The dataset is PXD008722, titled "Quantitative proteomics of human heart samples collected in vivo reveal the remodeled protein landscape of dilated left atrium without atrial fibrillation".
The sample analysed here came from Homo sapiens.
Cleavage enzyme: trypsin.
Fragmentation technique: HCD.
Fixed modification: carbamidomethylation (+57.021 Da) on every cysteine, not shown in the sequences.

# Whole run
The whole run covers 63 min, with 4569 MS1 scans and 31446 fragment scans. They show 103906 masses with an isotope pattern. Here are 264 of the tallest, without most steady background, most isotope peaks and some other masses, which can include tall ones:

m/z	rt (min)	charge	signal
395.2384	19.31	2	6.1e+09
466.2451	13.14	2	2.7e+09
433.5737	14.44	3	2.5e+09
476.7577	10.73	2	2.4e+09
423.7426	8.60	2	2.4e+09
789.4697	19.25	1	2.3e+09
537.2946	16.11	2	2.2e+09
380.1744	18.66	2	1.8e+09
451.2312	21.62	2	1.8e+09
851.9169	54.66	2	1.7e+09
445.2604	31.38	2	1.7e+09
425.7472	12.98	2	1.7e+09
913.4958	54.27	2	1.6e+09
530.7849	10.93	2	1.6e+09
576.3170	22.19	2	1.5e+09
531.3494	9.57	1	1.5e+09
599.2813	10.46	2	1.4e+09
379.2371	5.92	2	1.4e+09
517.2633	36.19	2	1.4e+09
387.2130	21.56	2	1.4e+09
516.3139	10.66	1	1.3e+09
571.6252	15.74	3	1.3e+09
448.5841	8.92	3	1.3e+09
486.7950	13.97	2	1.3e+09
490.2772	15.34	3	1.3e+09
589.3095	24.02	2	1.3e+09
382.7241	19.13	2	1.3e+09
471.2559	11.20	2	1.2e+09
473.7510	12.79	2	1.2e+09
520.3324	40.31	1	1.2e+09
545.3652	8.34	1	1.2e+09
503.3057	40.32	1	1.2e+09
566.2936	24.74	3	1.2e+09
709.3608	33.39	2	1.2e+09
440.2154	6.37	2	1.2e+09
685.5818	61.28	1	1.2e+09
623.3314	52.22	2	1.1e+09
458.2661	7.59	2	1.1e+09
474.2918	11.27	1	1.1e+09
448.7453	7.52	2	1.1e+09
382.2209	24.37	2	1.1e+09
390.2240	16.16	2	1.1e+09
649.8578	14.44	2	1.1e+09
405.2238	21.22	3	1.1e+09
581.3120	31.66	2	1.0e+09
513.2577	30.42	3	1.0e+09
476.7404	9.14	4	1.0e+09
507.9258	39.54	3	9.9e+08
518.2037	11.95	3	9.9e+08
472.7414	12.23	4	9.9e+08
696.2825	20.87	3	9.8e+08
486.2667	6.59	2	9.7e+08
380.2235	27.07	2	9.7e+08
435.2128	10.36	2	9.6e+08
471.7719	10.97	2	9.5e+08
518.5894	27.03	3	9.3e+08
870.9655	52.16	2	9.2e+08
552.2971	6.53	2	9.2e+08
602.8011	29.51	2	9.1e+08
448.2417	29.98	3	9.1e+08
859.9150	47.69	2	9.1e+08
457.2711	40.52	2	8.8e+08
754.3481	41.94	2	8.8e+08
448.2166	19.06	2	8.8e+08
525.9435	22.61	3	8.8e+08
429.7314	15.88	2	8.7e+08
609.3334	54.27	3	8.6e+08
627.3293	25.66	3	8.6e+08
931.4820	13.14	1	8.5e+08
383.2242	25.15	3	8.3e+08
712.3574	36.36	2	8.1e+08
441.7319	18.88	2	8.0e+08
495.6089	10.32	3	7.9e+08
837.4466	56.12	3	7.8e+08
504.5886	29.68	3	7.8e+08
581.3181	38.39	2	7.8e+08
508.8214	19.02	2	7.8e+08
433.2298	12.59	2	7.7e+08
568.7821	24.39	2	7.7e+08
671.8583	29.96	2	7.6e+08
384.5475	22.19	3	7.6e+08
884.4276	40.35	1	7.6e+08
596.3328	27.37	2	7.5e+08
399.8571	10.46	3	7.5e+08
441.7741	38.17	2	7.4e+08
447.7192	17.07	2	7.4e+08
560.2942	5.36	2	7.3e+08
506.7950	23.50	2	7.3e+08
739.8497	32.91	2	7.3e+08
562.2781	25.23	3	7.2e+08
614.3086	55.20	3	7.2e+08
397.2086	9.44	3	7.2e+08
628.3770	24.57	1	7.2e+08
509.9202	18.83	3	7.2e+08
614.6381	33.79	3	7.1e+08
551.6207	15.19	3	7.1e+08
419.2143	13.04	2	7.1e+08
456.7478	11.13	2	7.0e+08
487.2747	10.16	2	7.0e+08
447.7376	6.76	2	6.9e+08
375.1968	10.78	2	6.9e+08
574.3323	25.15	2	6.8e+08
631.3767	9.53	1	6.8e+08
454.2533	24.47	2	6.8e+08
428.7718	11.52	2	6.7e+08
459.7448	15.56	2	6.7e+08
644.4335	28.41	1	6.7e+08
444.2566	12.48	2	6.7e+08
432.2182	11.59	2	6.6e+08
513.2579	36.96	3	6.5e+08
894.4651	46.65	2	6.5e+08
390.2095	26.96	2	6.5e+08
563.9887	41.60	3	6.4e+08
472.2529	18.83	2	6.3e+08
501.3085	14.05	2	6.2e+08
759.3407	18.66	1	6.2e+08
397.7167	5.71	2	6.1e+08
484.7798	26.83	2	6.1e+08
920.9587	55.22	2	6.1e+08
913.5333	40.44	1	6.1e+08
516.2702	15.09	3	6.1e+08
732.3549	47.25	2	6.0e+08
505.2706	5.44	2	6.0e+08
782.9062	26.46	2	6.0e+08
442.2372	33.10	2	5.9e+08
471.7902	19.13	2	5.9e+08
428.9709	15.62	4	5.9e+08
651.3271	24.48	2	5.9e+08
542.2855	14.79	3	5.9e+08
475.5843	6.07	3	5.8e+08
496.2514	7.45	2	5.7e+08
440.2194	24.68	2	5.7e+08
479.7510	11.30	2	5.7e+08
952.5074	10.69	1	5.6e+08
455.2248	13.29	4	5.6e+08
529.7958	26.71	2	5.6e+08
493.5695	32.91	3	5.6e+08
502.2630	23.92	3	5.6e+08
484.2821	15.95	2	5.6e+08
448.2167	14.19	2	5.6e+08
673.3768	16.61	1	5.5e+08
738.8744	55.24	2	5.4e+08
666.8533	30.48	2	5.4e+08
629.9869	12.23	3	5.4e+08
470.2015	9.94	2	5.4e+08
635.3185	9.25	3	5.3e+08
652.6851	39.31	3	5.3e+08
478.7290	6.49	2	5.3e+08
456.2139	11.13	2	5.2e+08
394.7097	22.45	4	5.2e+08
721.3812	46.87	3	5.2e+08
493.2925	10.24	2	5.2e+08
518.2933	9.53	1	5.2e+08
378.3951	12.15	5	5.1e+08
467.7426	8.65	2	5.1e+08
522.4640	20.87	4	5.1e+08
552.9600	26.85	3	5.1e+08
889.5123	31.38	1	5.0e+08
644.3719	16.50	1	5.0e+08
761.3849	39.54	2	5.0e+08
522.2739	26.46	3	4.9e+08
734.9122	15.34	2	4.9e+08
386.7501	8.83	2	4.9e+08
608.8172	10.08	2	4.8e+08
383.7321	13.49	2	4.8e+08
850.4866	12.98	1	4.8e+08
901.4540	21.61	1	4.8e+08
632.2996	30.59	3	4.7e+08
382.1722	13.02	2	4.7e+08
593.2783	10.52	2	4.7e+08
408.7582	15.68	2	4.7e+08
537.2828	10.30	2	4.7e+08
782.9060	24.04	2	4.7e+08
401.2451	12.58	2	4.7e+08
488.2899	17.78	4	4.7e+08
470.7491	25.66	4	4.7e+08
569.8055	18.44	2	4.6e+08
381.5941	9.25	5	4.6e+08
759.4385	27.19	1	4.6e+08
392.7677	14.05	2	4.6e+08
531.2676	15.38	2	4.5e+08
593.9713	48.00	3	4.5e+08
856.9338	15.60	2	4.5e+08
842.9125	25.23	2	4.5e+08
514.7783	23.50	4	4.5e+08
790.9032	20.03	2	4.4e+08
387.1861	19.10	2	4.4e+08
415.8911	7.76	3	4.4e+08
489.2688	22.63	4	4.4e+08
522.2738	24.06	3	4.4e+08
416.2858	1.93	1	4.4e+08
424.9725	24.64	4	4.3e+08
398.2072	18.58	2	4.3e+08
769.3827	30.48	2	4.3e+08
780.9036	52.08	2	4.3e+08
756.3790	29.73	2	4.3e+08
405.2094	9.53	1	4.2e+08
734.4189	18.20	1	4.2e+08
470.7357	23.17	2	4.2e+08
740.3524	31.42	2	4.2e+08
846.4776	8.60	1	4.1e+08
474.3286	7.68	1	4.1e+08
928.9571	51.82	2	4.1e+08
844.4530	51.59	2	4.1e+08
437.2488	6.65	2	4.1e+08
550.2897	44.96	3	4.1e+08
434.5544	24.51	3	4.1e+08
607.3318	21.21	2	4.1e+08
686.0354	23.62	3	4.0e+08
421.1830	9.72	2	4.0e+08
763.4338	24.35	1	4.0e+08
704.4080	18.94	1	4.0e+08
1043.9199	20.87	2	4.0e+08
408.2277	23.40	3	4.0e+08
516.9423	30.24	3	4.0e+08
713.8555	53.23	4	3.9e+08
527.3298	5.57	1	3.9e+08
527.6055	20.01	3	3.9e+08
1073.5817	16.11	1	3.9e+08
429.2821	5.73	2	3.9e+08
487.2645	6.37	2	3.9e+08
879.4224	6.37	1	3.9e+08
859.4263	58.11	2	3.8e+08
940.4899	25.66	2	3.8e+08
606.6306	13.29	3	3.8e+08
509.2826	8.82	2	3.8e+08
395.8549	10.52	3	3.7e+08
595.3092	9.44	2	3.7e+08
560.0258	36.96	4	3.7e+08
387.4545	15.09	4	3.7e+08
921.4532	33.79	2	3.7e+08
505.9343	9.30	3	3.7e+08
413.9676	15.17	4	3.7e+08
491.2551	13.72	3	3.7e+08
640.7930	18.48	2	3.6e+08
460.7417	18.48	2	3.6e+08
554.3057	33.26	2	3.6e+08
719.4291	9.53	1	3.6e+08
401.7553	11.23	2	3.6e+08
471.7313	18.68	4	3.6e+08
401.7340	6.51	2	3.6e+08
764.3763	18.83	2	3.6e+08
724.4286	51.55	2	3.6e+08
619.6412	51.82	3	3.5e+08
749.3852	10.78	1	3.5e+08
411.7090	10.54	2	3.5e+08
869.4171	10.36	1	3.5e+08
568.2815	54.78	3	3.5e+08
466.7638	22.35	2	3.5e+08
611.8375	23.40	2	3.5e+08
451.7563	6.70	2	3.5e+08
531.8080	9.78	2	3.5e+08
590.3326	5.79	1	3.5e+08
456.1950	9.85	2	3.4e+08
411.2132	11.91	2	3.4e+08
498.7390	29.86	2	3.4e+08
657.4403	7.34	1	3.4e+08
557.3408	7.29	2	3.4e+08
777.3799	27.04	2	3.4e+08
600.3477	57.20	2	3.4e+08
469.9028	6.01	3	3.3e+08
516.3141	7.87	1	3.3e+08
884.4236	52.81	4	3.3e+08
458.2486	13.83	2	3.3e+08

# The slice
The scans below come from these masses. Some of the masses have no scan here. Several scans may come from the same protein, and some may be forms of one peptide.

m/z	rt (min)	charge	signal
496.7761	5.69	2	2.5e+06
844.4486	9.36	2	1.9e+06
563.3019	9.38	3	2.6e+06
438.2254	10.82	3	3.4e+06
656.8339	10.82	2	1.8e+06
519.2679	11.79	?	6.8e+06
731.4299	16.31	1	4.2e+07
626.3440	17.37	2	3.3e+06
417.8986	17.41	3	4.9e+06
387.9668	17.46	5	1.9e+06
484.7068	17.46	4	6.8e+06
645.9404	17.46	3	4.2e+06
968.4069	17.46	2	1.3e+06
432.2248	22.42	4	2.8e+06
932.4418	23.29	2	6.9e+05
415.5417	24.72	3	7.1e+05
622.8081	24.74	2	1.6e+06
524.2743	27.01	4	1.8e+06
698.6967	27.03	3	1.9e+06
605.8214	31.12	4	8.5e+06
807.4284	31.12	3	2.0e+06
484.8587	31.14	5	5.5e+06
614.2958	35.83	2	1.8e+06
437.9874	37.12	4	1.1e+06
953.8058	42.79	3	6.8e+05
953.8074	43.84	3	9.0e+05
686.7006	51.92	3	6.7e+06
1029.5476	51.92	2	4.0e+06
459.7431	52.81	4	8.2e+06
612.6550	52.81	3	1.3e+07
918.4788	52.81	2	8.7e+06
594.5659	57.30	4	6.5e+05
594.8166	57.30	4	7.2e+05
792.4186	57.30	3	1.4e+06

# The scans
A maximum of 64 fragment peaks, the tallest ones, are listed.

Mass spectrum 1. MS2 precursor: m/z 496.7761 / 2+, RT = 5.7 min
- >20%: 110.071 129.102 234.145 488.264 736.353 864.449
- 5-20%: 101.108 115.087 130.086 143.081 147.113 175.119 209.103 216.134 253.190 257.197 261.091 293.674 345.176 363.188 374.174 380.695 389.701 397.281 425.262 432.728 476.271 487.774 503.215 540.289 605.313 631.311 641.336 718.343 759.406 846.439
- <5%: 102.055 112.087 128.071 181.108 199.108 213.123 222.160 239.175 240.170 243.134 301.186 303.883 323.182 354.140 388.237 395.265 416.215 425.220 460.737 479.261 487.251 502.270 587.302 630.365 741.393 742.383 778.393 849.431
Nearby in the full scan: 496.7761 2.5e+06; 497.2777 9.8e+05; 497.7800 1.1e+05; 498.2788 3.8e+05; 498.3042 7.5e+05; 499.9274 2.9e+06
Matched peaks: {"y1+": 147.113, "y2+": 234.145, "y3+": 363.188, "y4+": 476.271, "y5+": 605.313, "y6+": 736.353, "y7+": 864.449, "y7++": 432.728, "b2+": 257.197, "b3+": 388.237, "b5+": 630.365, "b6+": 759.406, "b7+": 846.439, "y1-H2O+": 129.102, "y1-NH3+": 130.086, "y2-H2O+": 216.134, "y3-H2O+": 345.176, "y5-H2O+": 587.302, "y6-H2O+": 718.343, "b2-NH3+": 240.170, "b6-H2O+": 741.393, "b6-NH3+": 742.383, "a1+": 101.108, "prec-H2O++": 487.774, "prec-NH3++": 488.264, "internal EL": 243.134, "internal ME": 261.091, "internal MEL": 374.174, "internal KMEL": 502.270, "internal MELE": 503.215, "immonium E": 102.055}
Possible sequences:
1. KKMELESK, probability 0.99

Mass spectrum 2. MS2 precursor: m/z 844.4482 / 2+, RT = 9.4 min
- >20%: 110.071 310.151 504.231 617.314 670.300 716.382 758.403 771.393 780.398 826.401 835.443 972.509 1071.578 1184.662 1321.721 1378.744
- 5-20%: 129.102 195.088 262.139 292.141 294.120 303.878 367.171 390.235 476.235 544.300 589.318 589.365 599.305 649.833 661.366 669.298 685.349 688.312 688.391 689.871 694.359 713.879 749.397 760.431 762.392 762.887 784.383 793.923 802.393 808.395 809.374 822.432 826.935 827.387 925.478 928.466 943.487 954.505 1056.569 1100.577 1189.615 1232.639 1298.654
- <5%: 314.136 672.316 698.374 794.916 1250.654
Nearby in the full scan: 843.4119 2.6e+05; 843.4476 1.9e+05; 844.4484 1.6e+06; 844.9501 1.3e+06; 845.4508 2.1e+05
Matched peaks: {"y2+": 262.139, "y3+": 390.235, "y6+": 760.431, "y8+": 972.509, "y9+": 1071.578, "y10+": 1184.662, "y11+": 1321.721, "y11++": 661.366, "y12+": 1378.744, "y12++": 689.871, "y13++": 758.403, "y14++": 793.923, "b3+": 310.151, "b4+": 367.171, "b5+": 504.231, "b6+": 617.314, "b7+": 716.382, "b9+": 928.466, "b12+": 1298.654, "b12++": 649.833, "b13++": 713.879, "b14++": 771.393, "y1-H2O+": 129.102, "y8-H2O+": 954.505, "y13-H2O++": 749.397, "b3-H2O+": 292.141, "b6-H2O+": 599.305, "b7-H2O+": 698.374, "b14-H2O++": 762.392, "b14-NH3++": 762.887, "a5+": 476.235, "a6+": 589.318, "a7+": 688.391, "prec-H2O++": 835.443, "internal HG": 195.088, "immonium H": 110.071}
Possible sequences:
1. TAHGHLVPDRVDKDK, probability 0.99

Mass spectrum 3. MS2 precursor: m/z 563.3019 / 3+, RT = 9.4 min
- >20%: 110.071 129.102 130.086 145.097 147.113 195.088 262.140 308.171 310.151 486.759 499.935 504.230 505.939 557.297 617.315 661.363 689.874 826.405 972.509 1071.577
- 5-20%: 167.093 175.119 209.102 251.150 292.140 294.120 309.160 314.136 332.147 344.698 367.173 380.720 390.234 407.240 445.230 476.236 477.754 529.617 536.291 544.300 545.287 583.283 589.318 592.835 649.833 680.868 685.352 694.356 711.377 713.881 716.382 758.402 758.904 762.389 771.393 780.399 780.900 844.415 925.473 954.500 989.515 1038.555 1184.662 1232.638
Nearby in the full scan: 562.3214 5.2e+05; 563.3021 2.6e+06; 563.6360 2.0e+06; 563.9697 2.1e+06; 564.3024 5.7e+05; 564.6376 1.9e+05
Same neutral mass as scan 2, at another charge and at about the same time. Recurring here: scan 2's y2+, y3+, y8+, y9+, y10+, y11++, y12++ and y13++.
Matched peaks: {"y1+": 147.113, "y2+": 262.140, "y3+": 390.234, "y6++": 380.720, "y8+": 972.509, "y8++": 486.759, "y9+": 1071.577, "y9++": 536.291, "y10+": 1184.662, "y10++": 592.835, "y11++": 661.363, "y12++": 689.874, "y13++": 758.402, "y13+++": 505.939, "y14+++": 529.617, "b3+": 310.151, "b4+": 367.173, "b5+": 504.230, "b6+": 617.315, "b6++": 309.160, "b7+": 716.382, "b12++": 649.833, "b13++": 713.881, "b14++": 771.393, "y1-H2O+": 129.102, "y1-NH3+": 130.086, "y8-H2O+": 954.500, "y8-H2O++": 477.754, "y12-H2O++": 680.868, "b3-H2O+": 292.140, "b14-H2O++": 762.389, "a2+": 145.097, "a5+": 476.236, "a6+": 589.318, "prec-H2O+++": 557.297, "internal HG-CO": 167.093, "internal HG": 195.088, "internal AH": 209.102, "internal HL": 251.150, "internal GHL": 308.171, "internal HGH": 332.147, "internal GHLV": 407.240, "internal HGHL": 445.230, "internal PDRVD": 583.283, "internal PDRVDK": 711.377, "immonium H": 110.071, "y13++ M+1": 758.904}
Possible sequences:
1. TAHGHLVPDRVDKDK, probability 0.99

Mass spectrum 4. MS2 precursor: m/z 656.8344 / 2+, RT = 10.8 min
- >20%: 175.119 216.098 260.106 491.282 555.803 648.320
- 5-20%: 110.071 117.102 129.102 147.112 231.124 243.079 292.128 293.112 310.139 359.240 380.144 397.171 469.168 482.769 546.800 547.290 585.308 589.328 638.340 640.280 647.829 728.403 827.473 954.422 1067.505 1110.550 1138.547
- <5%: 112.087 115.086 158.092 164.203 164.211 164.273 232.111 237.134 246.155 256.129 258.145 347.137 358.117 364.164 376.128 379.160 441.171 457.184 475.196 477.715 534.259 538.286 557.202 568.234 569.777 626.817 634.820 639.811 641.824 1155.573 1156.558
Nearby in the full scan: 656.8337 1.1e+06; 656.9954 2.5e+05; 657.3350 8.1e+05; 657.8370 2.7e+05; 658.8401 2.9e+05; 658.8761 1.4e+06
Matched peaks: {"y1+": 175.119, "y2+": 246.155, "y3+": 359.240, "y5+": 589.328, "y8++": 491.282, "y9++": 555.803, "b4+": 469.168, "b5+": 568.234, "b8+": 954.422, "b8++": 477.715, "b9+": 1067.505, "b9++": 534.259, "b10+": 1138.547, "b10++": 569.777, "y1-NH3+": 158.092, "y6-NH3+": 728.403, "y7-NH3+": 827.473, "y8-NH3++": 482.769, "y9-H2O++": 546.800, "y9-NH3++": 547.290, "a4+": 441.171, "a10+": 1110.550, "prec-H2O++": 647.829, "prec-NH3++": 648.320, "internal HV": 237.134, "immonium H": 110.071, "immonium R-NH3": 112.087}
Possible sequences:
1. SDEHVRTELAR, probability 0.99

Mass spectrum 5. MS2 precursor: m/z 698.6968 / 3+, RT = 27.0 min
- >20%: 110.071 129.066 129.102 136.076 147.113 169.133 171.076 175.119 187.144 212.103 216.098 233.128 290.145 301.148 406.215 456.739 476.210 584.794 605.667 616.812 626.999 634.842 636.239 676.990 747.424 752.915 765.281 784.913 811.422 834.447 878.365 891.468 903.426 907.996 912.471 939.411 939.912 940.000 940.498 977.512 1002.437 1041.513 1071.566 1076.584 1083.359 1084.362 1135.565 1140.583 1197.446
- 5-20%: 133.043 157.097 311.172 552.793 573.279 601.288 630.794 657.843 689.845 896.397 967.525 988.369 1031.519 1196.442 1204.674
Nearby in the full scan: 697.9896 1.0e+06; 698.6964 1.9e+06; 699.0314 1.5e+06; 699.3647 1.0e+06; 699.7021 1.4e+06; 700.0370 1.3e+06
Matched peaks: {"y1+": 175.119, "y5+": 601.288, "y5++": 301.148, "y7+": 811.422, "y7++": 406.215, "y8+": 912.471, "y8++": 456.739, "y9+": 1041.513, "y10+": 1140.583, "y11++": 634.842, "y14++": 784.913, "y15++": 834.447, "y16++": 891.468, "y17++": 940.000, "y17+++": 626.999, "b2+": 129.066, "b3+": 216.098, "y7-CH4SO+": 747.424, "y9-CH4SO+": 977.512, "y10-CH4SO+": 1076.584, "y11-CH4SO+": 1204.674, "y14-CH4SO++": 752.915, "y17-CH4SO++": 907.996, "internal PNV": 311.172, "immonium H": 110.071, "y17++ M+1": 940.498}
Possible sequences:
1. GASPNVSNVKVETPLHM(ox)AAR, probability 0.99

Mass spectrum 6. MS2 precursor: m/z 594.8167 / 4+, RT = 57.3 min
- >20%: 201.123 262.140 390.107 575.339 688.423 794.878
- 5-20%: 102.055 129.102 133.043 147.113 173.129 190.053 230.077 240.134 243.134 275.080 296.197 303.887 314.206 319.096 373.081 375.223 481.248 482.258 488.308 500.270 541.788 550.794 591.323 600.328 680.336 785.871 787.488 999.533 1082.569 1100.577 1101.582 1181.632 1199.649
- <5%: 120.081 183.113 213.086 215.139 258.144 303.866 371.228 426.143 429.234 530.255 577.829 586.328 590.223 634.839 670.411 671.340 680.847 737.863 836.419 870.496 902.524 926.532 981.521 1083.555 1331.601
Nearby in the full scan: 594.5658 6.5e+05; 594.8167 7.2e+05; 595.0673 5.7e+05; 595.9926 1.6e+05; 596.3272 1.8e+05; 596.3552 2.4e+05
Matched peaks: {"y1+": 147.113, "y2+": 262.140, "y3+": 375.223, "y4+": 488.308, "y5+": 575.339, "y6+": 688.423, "y7+": 787.488, "y8+": 902.524, "b2+": 258.144, "b3+": 371.228, "b4+": 500.270, "b7+": 870.496, "b8+": 999.533, "b9+": 1100.577, "b9++": 550.794, "b10+": 1199.649, "b10++": 600.328, "b13++": 794.878, "b13+++": 530.255, "y1-H2O+": 129.102, "y6-H2O+": 670.411, "b2-H2O+": 240.134, "b4-H2O+": 482.258, "b8-H2O+": 981.521, "b9-H2O+": 1082.569, "b9-NH3+": 1083.555, "b9-H2O++": 541.788, "b10-H2O+": 1181.632, "b10-H2O++": 591.323, "b11-H2O++": 671.340, "b13-H2O++": 785.871, "a1+": 102.055, "internal TV-CO": 173.129, "internal TV-H2O": 183.113, "internal TV": 201.123, "internal IE-CO": 215.139, "internal ND": 230.077, "internal IE": 243.134, "internal CN": 275.080, "internal LSL-H2O": 296.197, "internal LSL": 314.206, "internal CND": 390.107, "internal SLLD": 429.234, "immonium C(cam)": 133.043, "b9+ M+1": 1101.582}
Possible sequences:
1. EKIEKELETVCNDVLSLLDK isolated at M+1, probability 0.99

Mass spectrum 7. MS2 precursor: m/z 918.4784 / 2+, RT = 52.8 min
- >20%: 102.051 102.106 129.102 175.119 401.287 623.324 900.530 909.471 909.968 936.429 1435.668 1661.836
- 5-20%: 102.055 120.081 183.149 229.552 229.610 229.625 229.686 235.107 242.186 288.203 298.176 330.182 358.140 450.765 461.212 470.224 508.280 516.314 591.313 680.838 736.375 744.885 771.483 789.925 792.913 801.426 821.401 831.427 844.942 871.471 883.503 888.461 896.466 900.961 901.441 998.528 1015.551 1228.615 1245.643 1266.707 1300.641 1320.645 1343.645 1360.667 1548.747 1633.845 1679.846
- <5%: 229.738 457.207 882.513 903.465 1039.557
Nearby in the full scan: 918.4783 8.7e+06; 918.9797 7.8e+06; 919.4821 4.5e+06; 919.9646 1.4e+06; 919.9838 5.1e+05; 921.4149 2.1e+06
Matched peaks: {"y1+": 175.119, "y2+": 288.203, "y3+": 401.287, "y4+": 516.314, "y6+": 771.483, "y7+": 900.530, "y7++": 450.765, "y8+": 1015.551, "y8++": 508.280, "y10+": 1245.643, "y10++": 623.324, "y11+": 1360.667, "y11++": 680.838, "y12++": 744.885, "y13++": 801.426, "y14++": 844.942, "b2+": 235.107, "b5+": 591.313, "b7+": 821.401, "b8+": 936.429, "b11+": 1320.645, "b12+": 1435.668, "b13+": 1548.747, "b14+": 1661.836, "b14++": 831.427, "y7-H2O+": 882.513, "y7-NH3+": 883.503, "y8-NH3+": 998.528, "y10-NH3+": 1228.615, "y11-NH3+": 1343.645, "y12-NH3++": 736.375, "y13-NH3++": 792.913, "b3-H2O+": 330.182, "a14+": 1633.845, "prec-H2O++": 909.471, "prec-NH3++": 909.968, "internal LK": 242.186, "immonium E": 102.055, "immonium F": 120.081}
Possible sequences:
1. FSLKDTEDEVRDIIR, probability 0.99

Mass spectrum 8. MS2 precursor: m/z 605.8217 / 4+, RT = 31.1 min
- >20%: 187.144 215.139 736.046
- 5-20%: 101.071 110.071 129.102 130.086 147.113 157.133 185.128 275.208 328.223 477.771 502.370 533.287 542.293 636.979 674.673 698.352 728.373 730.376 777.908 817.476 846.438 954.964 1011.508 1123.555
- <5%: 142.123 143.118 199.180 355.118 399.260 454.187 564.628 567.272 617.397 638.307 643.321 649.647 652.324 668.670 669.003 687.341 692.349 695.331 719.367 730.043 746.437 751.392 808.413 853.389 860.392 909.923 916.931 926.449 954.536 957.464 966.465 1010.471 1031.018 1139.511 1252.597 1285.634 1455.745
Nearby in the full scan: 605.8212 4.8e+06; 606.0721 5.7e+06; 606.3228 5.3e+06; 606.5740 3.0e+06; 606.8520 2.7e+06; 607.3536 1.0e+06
Matched peaks: {"y1+": 147.113, "y2+": 275.208, "y4+": 502.370, "y5+": 617.397, "y6+": 746.437, "y7+": 817.476, "y8+": 954.536, "y8++": 477.771, "y9++": 542.293, "y11+": 1285.634, "y11++": 643.321, "y13+": 1455.745, "y13++": 728.373, "y14++": 777.908, "y15++": 846.438, "y15+++": 564.628, "y16++": 926.449, "y17++": 954.964, "y17+++": 636.979, "y18++": 1011.508, "y18+++": 674.673, "y19+++": 698.352, "y20+++": 736.046, "b2+": 215.139, "b3+": 328.223, "b4+": 399.260, "y1-H2O+": 129.102, "y1-NH3+": 130.086, "y9-H2O++": 533.287, "y13-H2O++": 719.367, "a2+": 187.144, "internal LA-CO": 157.133, "internal LA": 185.128, "internal GCH": 355.118, "internal GCHV": 454.187, "immonium H": 110.071}
Possible sequences:
1. TLLALGCHVGISDEHAEDKVKK, probability 0.99

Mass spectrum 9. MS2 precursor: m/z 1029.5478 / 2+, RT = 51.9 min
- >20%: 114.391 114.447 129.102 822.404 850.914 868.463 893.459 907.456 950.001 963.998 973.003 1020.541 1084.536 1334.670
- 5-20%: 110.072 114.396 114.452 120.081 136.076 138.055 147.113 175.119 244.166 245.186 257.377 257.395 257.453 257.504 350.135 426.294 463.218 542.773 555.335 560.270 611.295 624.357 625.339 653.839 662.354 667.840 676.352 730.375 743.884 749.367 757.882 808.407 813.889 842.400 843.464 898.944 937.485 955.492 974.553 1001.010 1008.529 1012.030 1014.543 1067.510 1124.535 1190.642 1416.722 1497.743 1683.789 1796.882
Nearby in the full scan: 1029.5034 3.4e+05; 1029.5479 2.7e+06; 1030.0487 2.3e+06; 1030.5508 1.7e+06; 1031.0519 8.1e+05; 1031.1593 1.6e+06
Matched peaks: {"y2+": 245.186, "y9+": 974.553, "y13+": 1416.722, "y17++": 973.003, "b3+": 426.294, "b4+": 555.335, "b7+": 868.463, "b8+": 955.492, "b9+": 1084.536, "b9++": 542.773, "b12++": 676.352, "b13++": 757.882, "b14++": 822.404, "b15++": 850.914, "b16++": 907.456, "b17++": 963.998, "b5-H2O+": 624.357, "b5-NH3+": 625.339, "b8-H2O+": 937.485, "b9-NH3+": 1067.510, "b10-NH3+": 1124.535, "b11-NH3++": 611.295, "b12-NH3+": 1334.670, "b12-NH3++": 667.840, "b13-NH3+": 1497.743, "b13-NH3++": 749.367, "b14-NH3++": 813.889, "b15-NH3+": 1683.789, "b15-NH3++": 842.400, "b16-NH3+": 1796.882, "b16-NH3++": 898.944, "prec-H2O++": 1020.541, "internal YEG": 350.135, "internal IYEG": 463.218, "internal PIYEG": 560.270, "immonium Y": 136.076}
Possible sequences:
1. LRRESPESEGPIYEGLIL, probability 0.99

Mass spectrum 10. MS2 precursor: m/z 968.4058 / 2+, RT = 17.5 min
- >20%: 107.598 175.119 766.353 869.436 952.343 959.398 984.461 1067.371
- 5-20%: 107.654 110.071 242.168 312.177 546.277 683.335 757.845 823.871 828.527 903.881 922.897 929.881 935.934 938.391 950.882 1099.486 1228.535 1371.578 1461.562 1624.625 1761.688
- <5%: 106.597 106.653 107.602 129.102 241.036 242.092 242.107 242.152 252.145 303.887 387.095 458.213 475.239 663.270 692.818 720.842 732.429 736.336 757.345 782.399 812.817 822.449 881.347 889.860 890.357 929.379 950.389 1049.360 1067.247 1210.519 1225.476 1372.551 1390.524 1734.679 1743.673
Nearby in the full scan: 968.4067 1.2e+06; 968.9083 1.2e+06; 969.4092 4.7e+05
Matched peaks: {"y1+": 175.119, "y2+": 312.177, "y3+": 475.239, "y4+": 546.277, "y5+": 683.335, "y6+": 782.399, "y7+": 869.436, "y8+": 984.461, "y9+": 1099.486, "y10+": 1228.535, "y11++": 692.818, "y12++": 766.353, "y13++": 823.871, "y14++": 903.881, "b7+": 952.343, "b8+": 1067.371, "b11+": 1390.524, "b12+": 1461.562, "b13+": 1624.625, "b13++": 812.817, "b14+": 1761.688, "b14++": 881.347, "y3-NH3+": 458.213, "y10-H2O+": 1210.519, "y12-H2O++": 757.345, "y12-NH3++": 757.845, "b3-H2O+": 387.095, "b8-H2O+": 1049.360, "b14-H2O+": 1743.673, "prec-H2O++": 959.398, "immonium H": 110.071}
Possible sequences:
1. ECDFREDDSVHAYHR, probability 0.99

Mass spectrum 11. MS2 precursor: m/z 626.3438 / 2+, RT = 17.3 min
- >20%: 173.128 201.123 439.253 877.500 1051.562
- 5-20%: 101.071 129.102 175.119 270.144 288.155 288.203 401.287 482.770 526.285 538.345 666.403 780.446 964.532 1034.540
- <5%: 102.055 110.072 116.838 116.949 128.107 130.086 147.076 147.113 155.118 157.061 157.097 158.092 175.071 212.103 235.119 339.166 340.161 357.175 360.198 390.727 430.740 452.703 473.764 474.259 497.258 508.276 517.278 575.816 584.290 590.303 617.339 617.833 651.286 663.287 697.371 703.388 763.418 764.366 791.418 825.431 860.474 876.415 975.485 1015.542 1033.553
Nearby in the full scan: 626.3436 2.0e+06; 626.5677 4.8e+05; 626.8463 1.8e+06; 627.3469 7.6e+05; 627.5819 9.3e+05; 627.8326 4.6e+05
Matched peaks: {"y1+": 175.119, "y2+": 288.203, "y3+": 401.287, "y4+": 538.345, "y5+": 666.403, "y6+": 780.446, "y6++": 390.727, "y7+": 877.500, "y7++": 439.253, "y8+": 964.532, "y8++": 482.770, "y9+": 1051.562, "y9++": 526.285, "y10++": 575.816, "b2+": 201.123, "b3+": 288.155, "y1-NH3+": 158.092, "y6-NH3+": 763.418, "y7-NH3+": 860.474, "y7-NH3++": 430.740, "y8-H2O++": 473.764, "y8-NH3++": 474.259, "y9-H2O+": 1033.553, "y9-NH3+": 1034.540, "y9-H2O++": 517.278, "b3-H2O+": 270.144, "b4-H2O+": 357.175, "a2+": 173.128, "prec-H2O++": 617.339, "prec-NH3++": 617.833, "internal SS-CO": 147.076, "internal SS-H2O": 157.061, "internal SS": 175.071, "internal PN": 212.103, "internal PNQ": 340.161, "internal PNQHL": 590.303, "internal PNQHLL": 703.388, "immonium Q": 101.071, "immonium H": 110.072}
Possible sequences:
1. TVSSPNQHLLR, probability 0.99

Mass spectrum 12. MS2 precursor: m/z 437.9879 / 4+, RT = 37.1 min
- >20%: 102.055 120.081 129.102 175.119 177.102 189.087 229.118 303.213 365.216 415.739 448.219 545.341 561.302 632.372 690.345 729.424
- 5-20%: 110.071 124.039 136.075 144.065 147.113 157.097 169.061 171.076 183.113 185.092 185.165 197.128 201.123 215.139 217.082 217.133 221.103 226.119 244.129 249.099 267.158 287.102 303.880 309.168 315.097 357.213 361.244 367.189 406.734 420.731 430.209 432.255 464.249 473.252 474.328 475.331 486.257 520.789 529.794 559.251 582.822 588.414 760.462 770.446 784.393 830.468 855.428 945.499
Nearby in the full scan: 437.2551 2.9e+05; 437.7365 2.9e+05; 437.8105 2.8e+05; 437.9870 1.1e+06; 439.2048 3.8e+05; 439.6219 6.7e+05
Matched peaks: {"y1+": 175.119, "y2+": 303.213, "y3+": 432.255, "y4+": 545.341, "y5+": 632.372, "y6+": 729.424, "y6++": 365.216, "y7+": 830.468, "y7++": 415.739, "y8+": 945.499, "y8++": 473.252, "y9++": 529.794, "b4+": 448.219, "b5+": 561.302, "b6+": 690.345, "y7-H2O++": 406.734, "y8-H2O++": 464.249, "y9-H2O++": 520.789, "b4-H2O+": 430.209, "a2+": 177.102, "internal PS-CO": 157.097, "internal SI-H2O": 183.113, "internal PS": 185.092, "internal DT-CO": 189.087, "internal SI": 201.123, "internal DT": 217.082, "internal DL": 229.118, "internal KD": 244.129, "internal KDL": 357.213, "internal KDLE": 486.257, "immonium E": 102.055, "immonium F": 120.081}
Possible sequences:
1. GFKDLELDTPSIEKR isolated at M+1, probability 0.99

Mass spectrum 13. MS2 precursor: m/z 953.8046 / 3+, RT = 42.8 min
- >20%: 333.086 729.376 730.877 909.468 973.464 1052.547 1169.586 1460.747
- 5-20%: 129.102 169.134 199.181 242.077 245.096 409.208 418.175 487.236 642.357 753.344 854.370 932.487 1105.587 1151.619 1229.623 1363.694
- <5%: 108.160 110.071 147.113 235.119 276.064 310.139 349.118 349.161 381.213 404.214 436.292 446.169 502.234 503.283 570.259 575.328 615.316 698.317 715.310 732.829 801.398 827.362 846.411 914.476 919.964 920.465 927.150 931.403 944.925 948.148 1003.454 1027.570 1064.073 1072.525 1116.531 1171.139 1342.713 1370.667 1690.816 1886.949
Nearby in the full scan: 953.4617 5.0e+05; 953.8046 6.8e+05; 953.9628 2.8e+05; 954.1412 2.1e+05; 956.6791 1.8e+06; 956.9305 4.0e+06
Matched peaks: {"y1+": 147.113, "y3+": 404.214, "y4+": 503.283, "y6+": 729.376, "y8+": 973.464, "y8++": 487.236, "y9+": 1072.525, "y10+": 1169.586, "y12+": 1370.667, "b5+": 575.328, "b9+": 914.476, "b10+": 1027.570, "b12+": 1229.623, "b12++": 615.316, "b13+": 1342.713, "b16+": 1690.816, "b18+": 1886.949, "y1-H2O+": 129.102, "y8-CH4SO+": 909.468, "y10-CH4SO+": 1105.587, "a2+": 199.181, "internal M(ox)SN": 349.118, "internal PHN": 349.161, "internal M(ox)SNP": 446.169, "internal PM(ox)PEV": 570.259, "internal PM(ox)PEVQ": 698.317, "immonium H": 110.071}
Possible sequences:
1. LIPHNPNAGLSDLM(ox)SNPVPM(ox)PEVQEK, probability 0.99

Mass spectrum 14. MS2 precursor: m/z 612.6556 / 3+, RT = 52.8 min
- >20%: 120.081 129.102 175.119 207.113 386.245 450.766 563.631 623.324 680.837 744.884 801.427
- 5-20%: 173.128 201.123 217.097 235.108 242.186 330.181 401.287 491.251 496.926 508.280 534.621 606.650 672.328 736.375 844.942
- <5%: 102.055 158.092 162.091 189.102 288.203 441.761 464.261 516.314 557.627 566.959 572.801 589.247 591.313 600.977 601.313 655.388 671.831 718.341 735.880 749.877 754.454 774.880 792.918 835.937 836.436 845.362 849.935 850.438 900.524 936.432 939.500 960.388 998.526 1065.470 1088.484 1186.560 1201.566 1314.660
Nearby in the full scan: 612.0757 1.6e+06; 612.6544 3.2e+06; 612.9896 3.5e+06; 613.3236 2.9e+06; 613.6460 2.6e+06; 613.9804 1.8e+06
The same neutral mass as scan 7, at another charge and at about the same time. The peaks in common include scan 7's y7+, y7++, y8++, y10++, y11++, y12++, y13++ and y14++.
Matched peaks: {"y1+": 175.119, "y2+": 288.203, "y3+": 401.287, "y4+": 516.314, "y6++": 386.245, "y7+": 900.524, "y7++": 450.766, "y8++": 508.280, "y9++": 572.801, "y10++": 623.324, "y11++": 680.837, "y12++": 744.884, "y12+++": 496.926, "y13++": 801.427, "y13+++": 534.621, "y14++": 844.942, "y14+++": 563.631, "b2+": 235.108, "b5+": 591.313, "b8+": 936.432, "b9+": 1065.470, "b12++": 718.341, "b13++": 774.880, "y1-NH3+": 158.092, "y5-NH3+": 655.388, "y6-NH3+": 754.454, "y7-H2O++": 441.761, "y8-NH3+": 998.526, "y11-H2O++": 671.831, "y11-NH3++": 672.328, "y12-H2O++": 735.880, "y12-NH3++": 736.375, "y13-NH3++": 792.918, "y14-H2O++": 835.937, "y14-NH3++": 836.436, "b2-H2O+": 217.097, "b3-H2O+": 330.181, "a2+": 207.113, "prec-H2O+++": 606.650, "internal SL-CO": 173.128, "internal SL": 201.123, "internal LK": 242.186, "immonium E": 102.055, "immonium F": 120.081}
Possible sequences:
1. FSLKDTEDEVRDIIR, probability 0.99

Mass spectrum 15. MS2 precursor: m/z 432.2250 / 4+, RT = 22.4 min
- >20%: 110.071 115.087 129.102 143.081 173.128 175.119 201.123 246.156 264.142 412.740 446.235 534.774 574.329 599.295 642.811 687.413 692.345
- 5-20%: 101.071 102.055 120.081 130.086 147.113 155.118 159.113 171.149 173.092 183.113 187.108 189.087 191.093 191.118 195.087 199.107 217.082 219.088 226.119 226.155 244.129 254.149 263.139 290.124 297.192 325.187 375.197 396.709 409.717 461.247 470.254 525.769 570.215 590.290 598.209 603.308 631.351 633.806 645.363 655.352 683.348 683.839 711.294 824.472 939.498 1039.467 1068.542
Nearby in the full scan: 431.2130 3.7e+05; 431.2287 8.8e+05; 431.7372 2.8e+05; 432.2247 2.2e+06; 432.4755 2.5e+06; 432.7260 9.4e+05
Matched peaks: {"y1+": 175.119, "y2+": 246.156, "y3+": 375.197, "y4+": 446.235, "y5+": 574.329, "y6+": 687.413, "y7+": 824.472, "y7++": 412.740, "y8+": 939.498, "y8++": 470.254, "y9+": 1068.542, "y9++": 534.774, "y10++": 599.295, "y11++": 642.811, "y12++": 692.345, "b2+": 143.081, "b3+": 244.129, "b10+": 1039.467, "y8-H2O++": 461.247, "y9-H2O++": 525.769, "y10-H2O++": 590.290, "y11-H2O++": 633.806, "y12-NH3++": 683.839, "b3-H2O+": 226.119, "b4-H2O+": 325.187, "a2+": 115.087, "internal VS-CO": 159.113, "internal AT": 173.092, "internal TV-CO": 173.128, "internal TV-H2O": 183.113, "internal VS": 187.108, "internal SE-CO": 189.087, "internal TV": 201.123, "internal SE": 217.082, "immonium E": 102.055, "immonium H": 110.071}
Possible sequences:
1. AATVVSEEDHLKAEAR, probability 0.99

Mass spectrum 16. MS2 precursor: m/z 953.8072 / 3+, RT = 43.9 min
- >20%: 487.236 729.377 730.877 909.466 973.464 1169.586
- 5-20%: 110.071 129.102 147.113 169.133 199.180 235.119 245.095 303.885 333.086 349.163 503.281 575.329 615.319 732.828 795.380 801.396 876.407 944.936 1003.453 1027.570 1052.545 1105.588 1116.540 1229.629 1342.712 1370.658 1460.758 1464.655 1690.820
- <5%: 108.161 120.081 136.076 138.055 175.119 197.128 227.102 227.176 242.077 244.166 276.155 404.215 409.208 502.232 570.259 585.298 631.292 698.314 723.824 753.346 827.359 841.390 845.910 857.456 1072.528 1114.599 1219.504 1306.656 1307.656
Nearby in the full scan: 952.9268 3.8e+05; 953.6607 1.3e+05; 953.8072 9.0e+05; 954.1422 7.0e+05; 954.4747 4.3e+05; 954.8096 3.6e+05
Same precursor as scan 13. The peaks in common include that scan's y3+, y4+, y6+, y8+, y8++, y9+, y10+ and y12+.
Matched peaks: {"y1+": 147.113, "y2+": 276.155, "y3+": 404.215, "y4+": 503.281, "y6+": 729.377, "y7+": 876.407, "y8+": 973.464, "y8++": 487.236, "y9+": 1072.528, "y10+": 1169.586, "y10++": 585.298, "y12+": 1370.658, "b2+": 227.176, "b5+": 575.329, "b8+": 857.456, "b10+": 1027.570, "b11+": 1114.599, "b12+": 1229.629, "b12++": 615.319, "b13+": 1342.712, "b16+": 1690.820, "b16++": 845.910, "y1-H2O+": 129.102, "y8-CH4SO+": 909.466, "y10-CH4SO+": 1105.588, "y12-CH4SO+": 1306.656, "a2+": 199.180, "internal PV-CO": 169.133, "internal PV": 197.128, "internal PE": 227.102, "internal PH": 235.119, "internal PM(ox)": 245.095, "internal PHN": 349.163, "internal PM(ox)PEV": 570.259, "internal PHNPNA": 631.292, "internal PM(ox)PEVQ": 698.314, "immonium H": 110.071, "y12-CH4SO+ M+1": 1307.656}
Possible sequences:
1. LIPHNPNAGLSDLM(ox)SNPVPM(ox)PEVQEK, probability 0.99

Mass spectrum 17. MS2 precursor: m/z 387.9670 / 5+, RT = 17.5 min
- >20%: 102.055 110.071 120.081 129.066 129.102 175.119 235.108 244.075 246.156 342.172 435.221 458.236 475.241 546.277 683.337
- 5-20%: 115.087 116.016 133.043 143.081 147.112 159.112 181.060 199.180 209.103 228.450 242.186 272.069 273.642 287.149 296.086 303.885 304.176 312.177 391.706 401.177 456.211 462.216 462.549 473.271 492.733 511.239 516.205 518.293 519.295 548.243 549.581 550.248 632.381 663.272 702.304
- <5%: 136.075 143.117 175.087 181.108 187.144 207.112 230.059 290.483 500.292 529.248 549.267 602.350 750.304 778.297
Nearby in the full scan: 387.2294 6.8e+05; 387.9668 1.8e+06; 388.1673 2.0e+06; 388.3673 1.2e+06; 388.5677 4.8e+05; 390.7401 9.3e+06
Same neutral mass as scan 10, in a different charge state and at about the same time. Recurring here: that scan's y1+, y2+, y3+, y4+ and y5+.
Matched peaks: {"y1+": 175.119, "y2+": 312.177, "y3+": 475.241, "y4+": 546.277, "y4++": 273.642, "y5+": 683.337, "y5++": 342.172, "y5+++": 228.450, "y6++": 391.706, "y7++": 435.221, "y7+++": 290.483, "y8++": 492.733, "y9++": 550.248, "y11+++": 462.216, "y12+++": 511.239, "y13+++": 549.581, "y4-NH3+": 529.248, "b2-H2O+": 272.069, "a1+": 102.055, "internal HA-CO": 181.108, "internal AY-CO": 207.112, "internal HA": 209.103, "internal AY": 235.108, "internal FR": 304.176, "internal RED": 401.177, "internal REDD": 516.205, "internal DFRE": 548.243, "immonium H": 110.071, "immonium F": 120.081, "immonium C(cam)": 133.043, "immonium Y": 136.075, "y11+++ M+1": 462.549}
Possible sequences:
1. ECDFREDDSVHAYHR, probability 0.99

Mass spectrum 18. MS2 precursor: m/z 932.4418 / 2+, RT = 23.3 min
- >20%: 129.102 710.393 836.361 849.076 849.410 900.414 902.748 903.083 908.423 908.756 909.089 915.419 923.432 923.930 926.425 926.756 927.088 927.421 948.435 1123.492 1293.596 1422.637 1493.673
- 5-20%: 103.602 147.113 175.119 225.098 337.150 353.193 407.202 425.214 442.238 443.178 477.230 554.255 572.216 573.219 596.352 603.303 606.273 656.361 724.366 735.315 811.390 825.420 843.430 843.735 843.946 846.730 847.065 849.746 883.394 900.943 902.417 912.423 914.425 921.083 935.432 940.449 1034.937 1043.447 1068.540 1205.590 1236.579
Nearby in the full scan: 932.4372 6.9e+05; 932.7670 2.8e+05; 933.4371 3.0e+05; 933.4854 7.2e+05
Matched peaks: {"y1+": 147.113, "y5+": 477.230, "y6+": 606.273, "y7+": 735.315, "y8+": 836.361, "y9+": 935.432, "y11+": 1123.492, "y12+": 1236.579, "y13+": 1293.596, "y14+": 1422.637, "y15+": 1493.673, "y16++": 811.390, "b4+": 442.238, "y1-H2O+": 129.102, "b2-H2O+": 225.098, "b3-H2O+": 353.193, "b4-NH3+": 425.214, "b5-NH3+": 554.255, "b7-NH3+": 724.366, "b9-NH3+": 912.423, "prec-H2O++": 923.432, "prec-NH3++": 923.930}
Possible sequences:
1. QNKAEGLGMVTEEGSGEK, probability 0.99

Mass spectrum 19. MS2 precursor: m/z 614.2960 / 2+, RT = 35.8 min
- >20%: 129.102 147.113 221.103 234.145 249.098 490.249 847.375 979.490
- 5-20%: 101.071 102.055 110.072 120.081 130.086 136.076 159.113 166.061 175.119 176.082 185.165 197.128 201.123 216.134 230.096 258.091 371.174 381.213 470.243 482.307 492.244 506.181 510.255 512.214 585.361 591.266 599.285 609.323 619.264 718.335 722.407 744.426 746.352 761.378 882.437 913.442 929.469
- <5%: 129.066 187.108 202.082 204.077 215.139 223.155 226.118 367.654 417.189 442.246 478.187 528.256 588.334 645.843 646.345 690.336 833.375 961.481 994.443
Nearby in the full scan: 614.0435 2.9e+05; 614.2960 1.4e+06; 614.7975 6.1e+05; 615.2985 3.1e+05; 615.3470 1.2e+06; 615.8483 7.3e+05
Matched peaks: {"y1+": 147.113, "y2+": 234.145, "y3+": 381.213, "y4+": 510.255, "y5+": 609.323, "y6+": 722.407, "y7+": 882.437, "y8+": 979.490, "y8++": 490.249, "b2+": 249.098, "b4+": 506.181, "b5+": 619.264, "b6+": 718.335, "b7+": 847.375, "b8+": 994.443, "y1-H2O+": 129.102, "y1-NH3+": 130.086, "y2-H2O+": 216.134, "y4-H2O+": 492.244, "y8-H2O+": 961.481, "a2+": 221.103, "a4+": 478.187, "a5+": 591.266, "a6+": 690.336, "internal PC-CO": 230.096, "internal PC": 258.091, "internal PCL": 371.174, "internal PCLV": 470.243, "internal PCLVE": 599.285, "internal PCLVEF": 746.352, "immonium Q": 101.071, "immonium E": 102.055, "immonium H": 110.072, "immonium F": 120.081}
Possible sequences:
1. (pyro)-QHPCLVEFSK, probability 0.99

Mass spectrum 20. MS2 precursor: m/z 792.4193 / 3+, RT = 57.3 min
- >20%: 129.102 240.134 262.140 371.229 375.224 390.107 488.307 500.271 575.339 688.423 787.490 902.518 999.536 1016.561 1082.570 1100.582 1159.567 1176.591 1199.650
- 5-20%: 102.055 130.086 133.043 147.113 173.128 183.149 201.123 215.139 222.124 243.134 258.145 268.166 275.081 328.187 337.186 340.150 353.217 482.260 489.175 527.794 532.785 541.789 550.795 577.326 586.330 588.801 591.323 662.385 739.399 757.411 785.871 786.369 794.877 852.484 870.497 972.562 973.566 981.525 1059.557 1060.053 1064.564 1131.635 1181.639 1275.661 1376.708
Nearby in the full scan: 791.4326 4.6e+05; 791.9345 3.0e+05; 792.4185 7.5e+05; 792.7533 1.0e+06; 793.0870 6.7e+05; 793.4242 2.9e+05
Matched peaks: {"y1+": 147.113, "y2+": 262.140, "y3+": 375.224, "y4+": 488.307, "y5+": 575.339, "y6+": 688.423, "y7+": 787.490, "y8+": 902.518, "y9+": 1016.561, "y10+": 1176.591, "y10++": 588.801, "y11+": 1275.661, "y12+": 1376.708, "y18++": 1059.557, "b2+": 258.145, "b3+": 371.229, "b4+": 500.271, "b6+": 757.411, "b7+": 870.497, "b8+": 999.536, "b9+": 1100.582, "b9++": 550.795, "b10+": 1199.650, "b13++": 794.877, "y1-H2O+": 129.102, "y1-NH3+": 130.086, "y10-NH3+": 1159.567, "b2-H2O+": 240.134, "b3-H2O+": 353.217, "b4-H2O+": 482.260, "b6-H2O+": 739.399, "b7-H2O+": 852.484, "b8-H2O+": 981.525, "b9-H2O+": 1082.570, "b9-H2O++": 541.789, "b10-H2O+": 1181.639, "b10-H2O++": 591.323, "b13-H2O++": 785.871, "b13-NH3++": 786.369, "a1+": 102.055, "internal TV-CO": 173.128, "internal TV": 201.123, "internal IE-CO": 215.139, "internal IE": 243.134, "internal CN": 275.081, "internal DVL": 328.187, "internal CND": 390.107, "internal VCND": 489.175, "immonium C(cam)": 133.043, "y18++ M+1": 1060.053}
Possible sequences:
1. EKIEKELETVCNDVLSLLDK, probability 0.99

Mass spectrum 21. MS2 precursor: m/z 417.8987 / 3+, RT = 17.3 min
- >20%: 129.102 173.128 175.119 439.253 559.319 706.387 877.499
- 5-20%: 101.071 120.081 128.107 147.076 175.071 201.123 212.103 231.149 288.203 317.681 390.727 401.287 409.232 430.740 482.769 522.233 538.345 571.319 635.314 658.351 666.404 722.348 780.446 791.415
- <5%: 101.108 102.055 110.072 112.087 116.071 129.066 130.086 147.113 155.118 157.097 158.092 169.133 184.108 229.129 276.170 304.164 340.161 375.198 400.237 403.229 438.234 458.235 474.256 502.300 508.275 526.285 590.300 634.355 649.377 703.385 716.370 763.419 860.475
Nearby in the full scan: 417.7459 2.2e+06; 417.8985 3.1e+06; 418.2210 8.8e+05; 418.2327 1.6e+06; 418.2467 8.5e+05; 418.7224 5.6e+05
Same neutral mass as scan 11, in a different charge state and at about the same time. Shared peaks include scan 11's y4+, y5+, y6+, y6++, y7+, y7++, y8++ and y9++.
Matched peaks: {"y1+": 175.119, "y2+": 288.203, "y3+": 401.287, "y4+": 538.345, "y5+": 666.404, "y6+": 780.446, "y6++": 390.727, "y7+": 877.499, "y7++": 439.253, "y8++": 482.769, "y9++": 526.285, "b2+": 201.123, "y1-NH3+": 158.092, "y5-NH3+": 649.377, "y6-NH3+": 763.419, "y7-NH3+": 860.475, "y7-NH3++": 430.740, "y8-NH3++": 474.256, "a2+": 173.128, "internal SS-CO": 147.076, "internal SS": 175.071, "internal PN-CO": 184.108, "internal PN": 212.103, "internal PNQ": 340.161, "internal PNQHL": 590.300, "internal PNQHLL": 703.385, "immonium Q": 101.071, "immonium H": 110.072, "immonium R-NH3": 112.087}
Possible sequences:
1. TVSSPNQHLLR, probability 0.99
Probable co-eluting peptide: ISIM(ox)AER (2+), giving y3+ 375.198, y4+ 522.233, y5+ 635.314, y6+ 722.348

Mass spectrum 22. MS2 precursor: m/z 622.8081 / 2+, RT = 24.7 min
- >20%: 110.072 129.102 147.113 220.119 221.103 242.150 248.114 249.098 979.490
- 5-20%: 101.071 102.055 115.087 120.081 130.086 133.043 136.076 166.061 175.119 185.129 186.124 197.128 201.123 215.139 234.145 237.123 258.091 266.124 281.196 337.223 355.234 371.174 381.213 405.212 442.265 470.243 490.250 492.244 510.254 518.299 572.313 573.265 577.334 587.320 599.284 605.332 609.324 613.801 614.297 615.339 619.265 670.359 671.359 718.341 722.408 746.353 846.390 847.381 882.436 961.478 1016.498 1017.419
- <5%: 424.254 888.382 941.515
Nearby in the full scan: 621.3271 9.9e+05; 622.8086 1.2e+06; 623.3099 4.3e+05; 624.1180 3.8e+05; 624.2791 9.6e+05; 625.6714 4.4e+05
Against scan 19, this peptide measures about 17.02 Da heavier. The peaks in common include that scan's y2+, y3+, y4+, y5+, y6+, y7+, y8+ and y8++. Shifted by that mass: that scan's b2+ to 266.124.
Matched peaks: {"y1+": 147.113, "y2+": 234.145, "y3+": 381.213, "y4+": 510.254, "y5+": 609.324, "y6+": 722.408, "y7+": 882.436, "y8+": 979.490, "y8++": 490.250, "b2+": 266.124, "y1-H2O+": 129.102, "y1-NH3+": 130.086, "y4-H2O+": 492.244, "y8-H2O+": 961.478, "b2-H2O+": 248.114, "b2-NH3+": 249.098, "b5-NH3+": 619.265, "b7-H2O+": 846.390, "b7-NH3+": 847.381, "a1+": 101.071, "prec-H2O++": 613.801, "prec-NH3++": 614.297, "internal PC": 258.091, "internal PCL": 371.174, "internal PCLV": 470.243, "internal PCLVE": 599.284, "internal PCLVEF": 746.353, "immonium E": 102.055, "immonium H": 110.072, "immonium F": 120.081, "immonium C(cam)": 133.043}
Possible sequences:
1. QHPCLVEFSK, probability 0.99

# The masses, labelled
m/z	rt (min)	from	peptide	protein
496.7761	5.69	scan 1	KKMELESK	RYR2
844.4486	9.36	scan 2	TAHGHLVPDRVDKDK	RYR2
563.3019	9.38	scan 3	TAHGHLVPDRVDKDK	RYR2
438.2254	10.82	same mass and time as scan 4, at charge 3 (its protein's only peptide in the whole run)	SDEHVRTELAR	RHOB (rests on one peptide)
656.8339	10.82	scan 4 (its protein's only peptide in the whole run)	SDEHVRTELAR	RHOB (rests on one peptide)
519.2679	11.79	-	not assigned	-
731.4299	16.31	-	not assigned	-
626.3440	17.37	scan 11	TVSSPNQHLLR	RYR2
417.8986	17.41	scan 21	TVSSPNQHLLR	RYR2
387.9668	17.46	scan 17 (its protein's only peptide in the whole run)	ECDFREDDSVHAYHR	ENDOG (rests on one peptide)
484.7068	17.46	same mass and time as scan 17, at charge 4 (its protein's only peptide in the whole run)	ECDFREDDSVHAYHR	ENDOG (rests on one peptide)
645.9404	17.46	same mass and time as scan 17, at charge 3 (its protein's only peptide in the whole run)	ECDFREDDSVHAYHR	ENDOG (rests on one peptide)
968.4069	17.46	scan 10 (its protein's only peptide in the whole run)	ECDFREDDSVHAYHR	ENDOG (rests on one peptide)
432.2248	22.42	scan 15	AATVVSEEDHLKAEAR	RYR2
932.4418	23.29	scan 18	QNKAEGLGMVTEEGSGEK	RYR2
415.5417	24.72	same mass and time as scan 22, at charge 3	QHPCLVEFSK	RYR2 (or a close relative)
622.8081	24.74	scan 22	QHPCLVEFSK	RYR2 (or a close relative)
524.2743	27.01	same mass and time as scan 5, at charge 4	GASPNVSNVKVETPLHM(ox)AAR	ANK1 (or a close relative)
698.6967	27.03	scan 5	GASPNVSNVKVETPLHM(ox)AAR	ANK1 (or a close relative)
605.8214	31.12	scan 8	TLLALGCHVGISDEHAEDKVKK	RYR2
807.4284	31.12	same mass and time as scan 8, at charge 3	TLLALGCHVGISDEHAEDKVKK	RYR2
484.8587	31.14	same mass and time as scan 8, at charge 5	TLLALGCHVGISDEHAEDKVKK	RYR2
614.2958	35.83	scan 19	(pyro)-QHPCLVEFSK	RYR2 (or a close relative)
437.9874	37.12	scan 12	GFKDLELDTPSIEKR isolated at M+1	RYR2
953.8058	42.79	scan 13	LIPHNPNAGLSDLM(ox)SNPVPM(ox)PEVQEK	RYR2
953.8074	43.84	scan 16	LIPHNPNAGLSDLM(ox)SNPVPM(ox)PEVQEK	RYR2
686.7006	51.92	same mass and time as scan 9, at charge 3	LRRESPESEGPIYEGLIL	VPS35
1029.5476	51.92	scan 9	LRRESPESEGPIYEGLIL	VPS35
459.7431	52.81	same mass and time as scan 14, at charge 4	FSLKDTEDEVRDIIR	RYR2
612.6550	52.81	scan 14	FSLKDTEDEVRDIIR	RYR2
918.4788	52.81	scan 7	FSLKDTEDEVRDIIR	RYR2
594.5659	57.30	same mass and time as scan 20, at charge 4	EKIEKELETVCNDVLSLLDK	YWHAH
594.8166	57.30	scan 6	EKIEKELETVCNDVLSLLDK isolated at M+1	YWHAH
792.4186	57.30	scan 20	EKIEKELETVCNDVLSLLDK	YWHAH

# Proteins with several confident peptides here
- Scans 1, 2, 3, 7, 8, 11, 12, 13, 14, 15, 16, 18, 19, 21 and 22: 10 peptides of Ryanodine receptor 2 (RYR2, Q92736). These scans cover residues 740-750, 914-923, 942-963, 1349-1363, 2856-2863, 2906-2920, 3330-3345, 3496-3510, 3811-3828 and 4393-4418 of its 4967 residues. 1 of the peptides could also come from a close relative.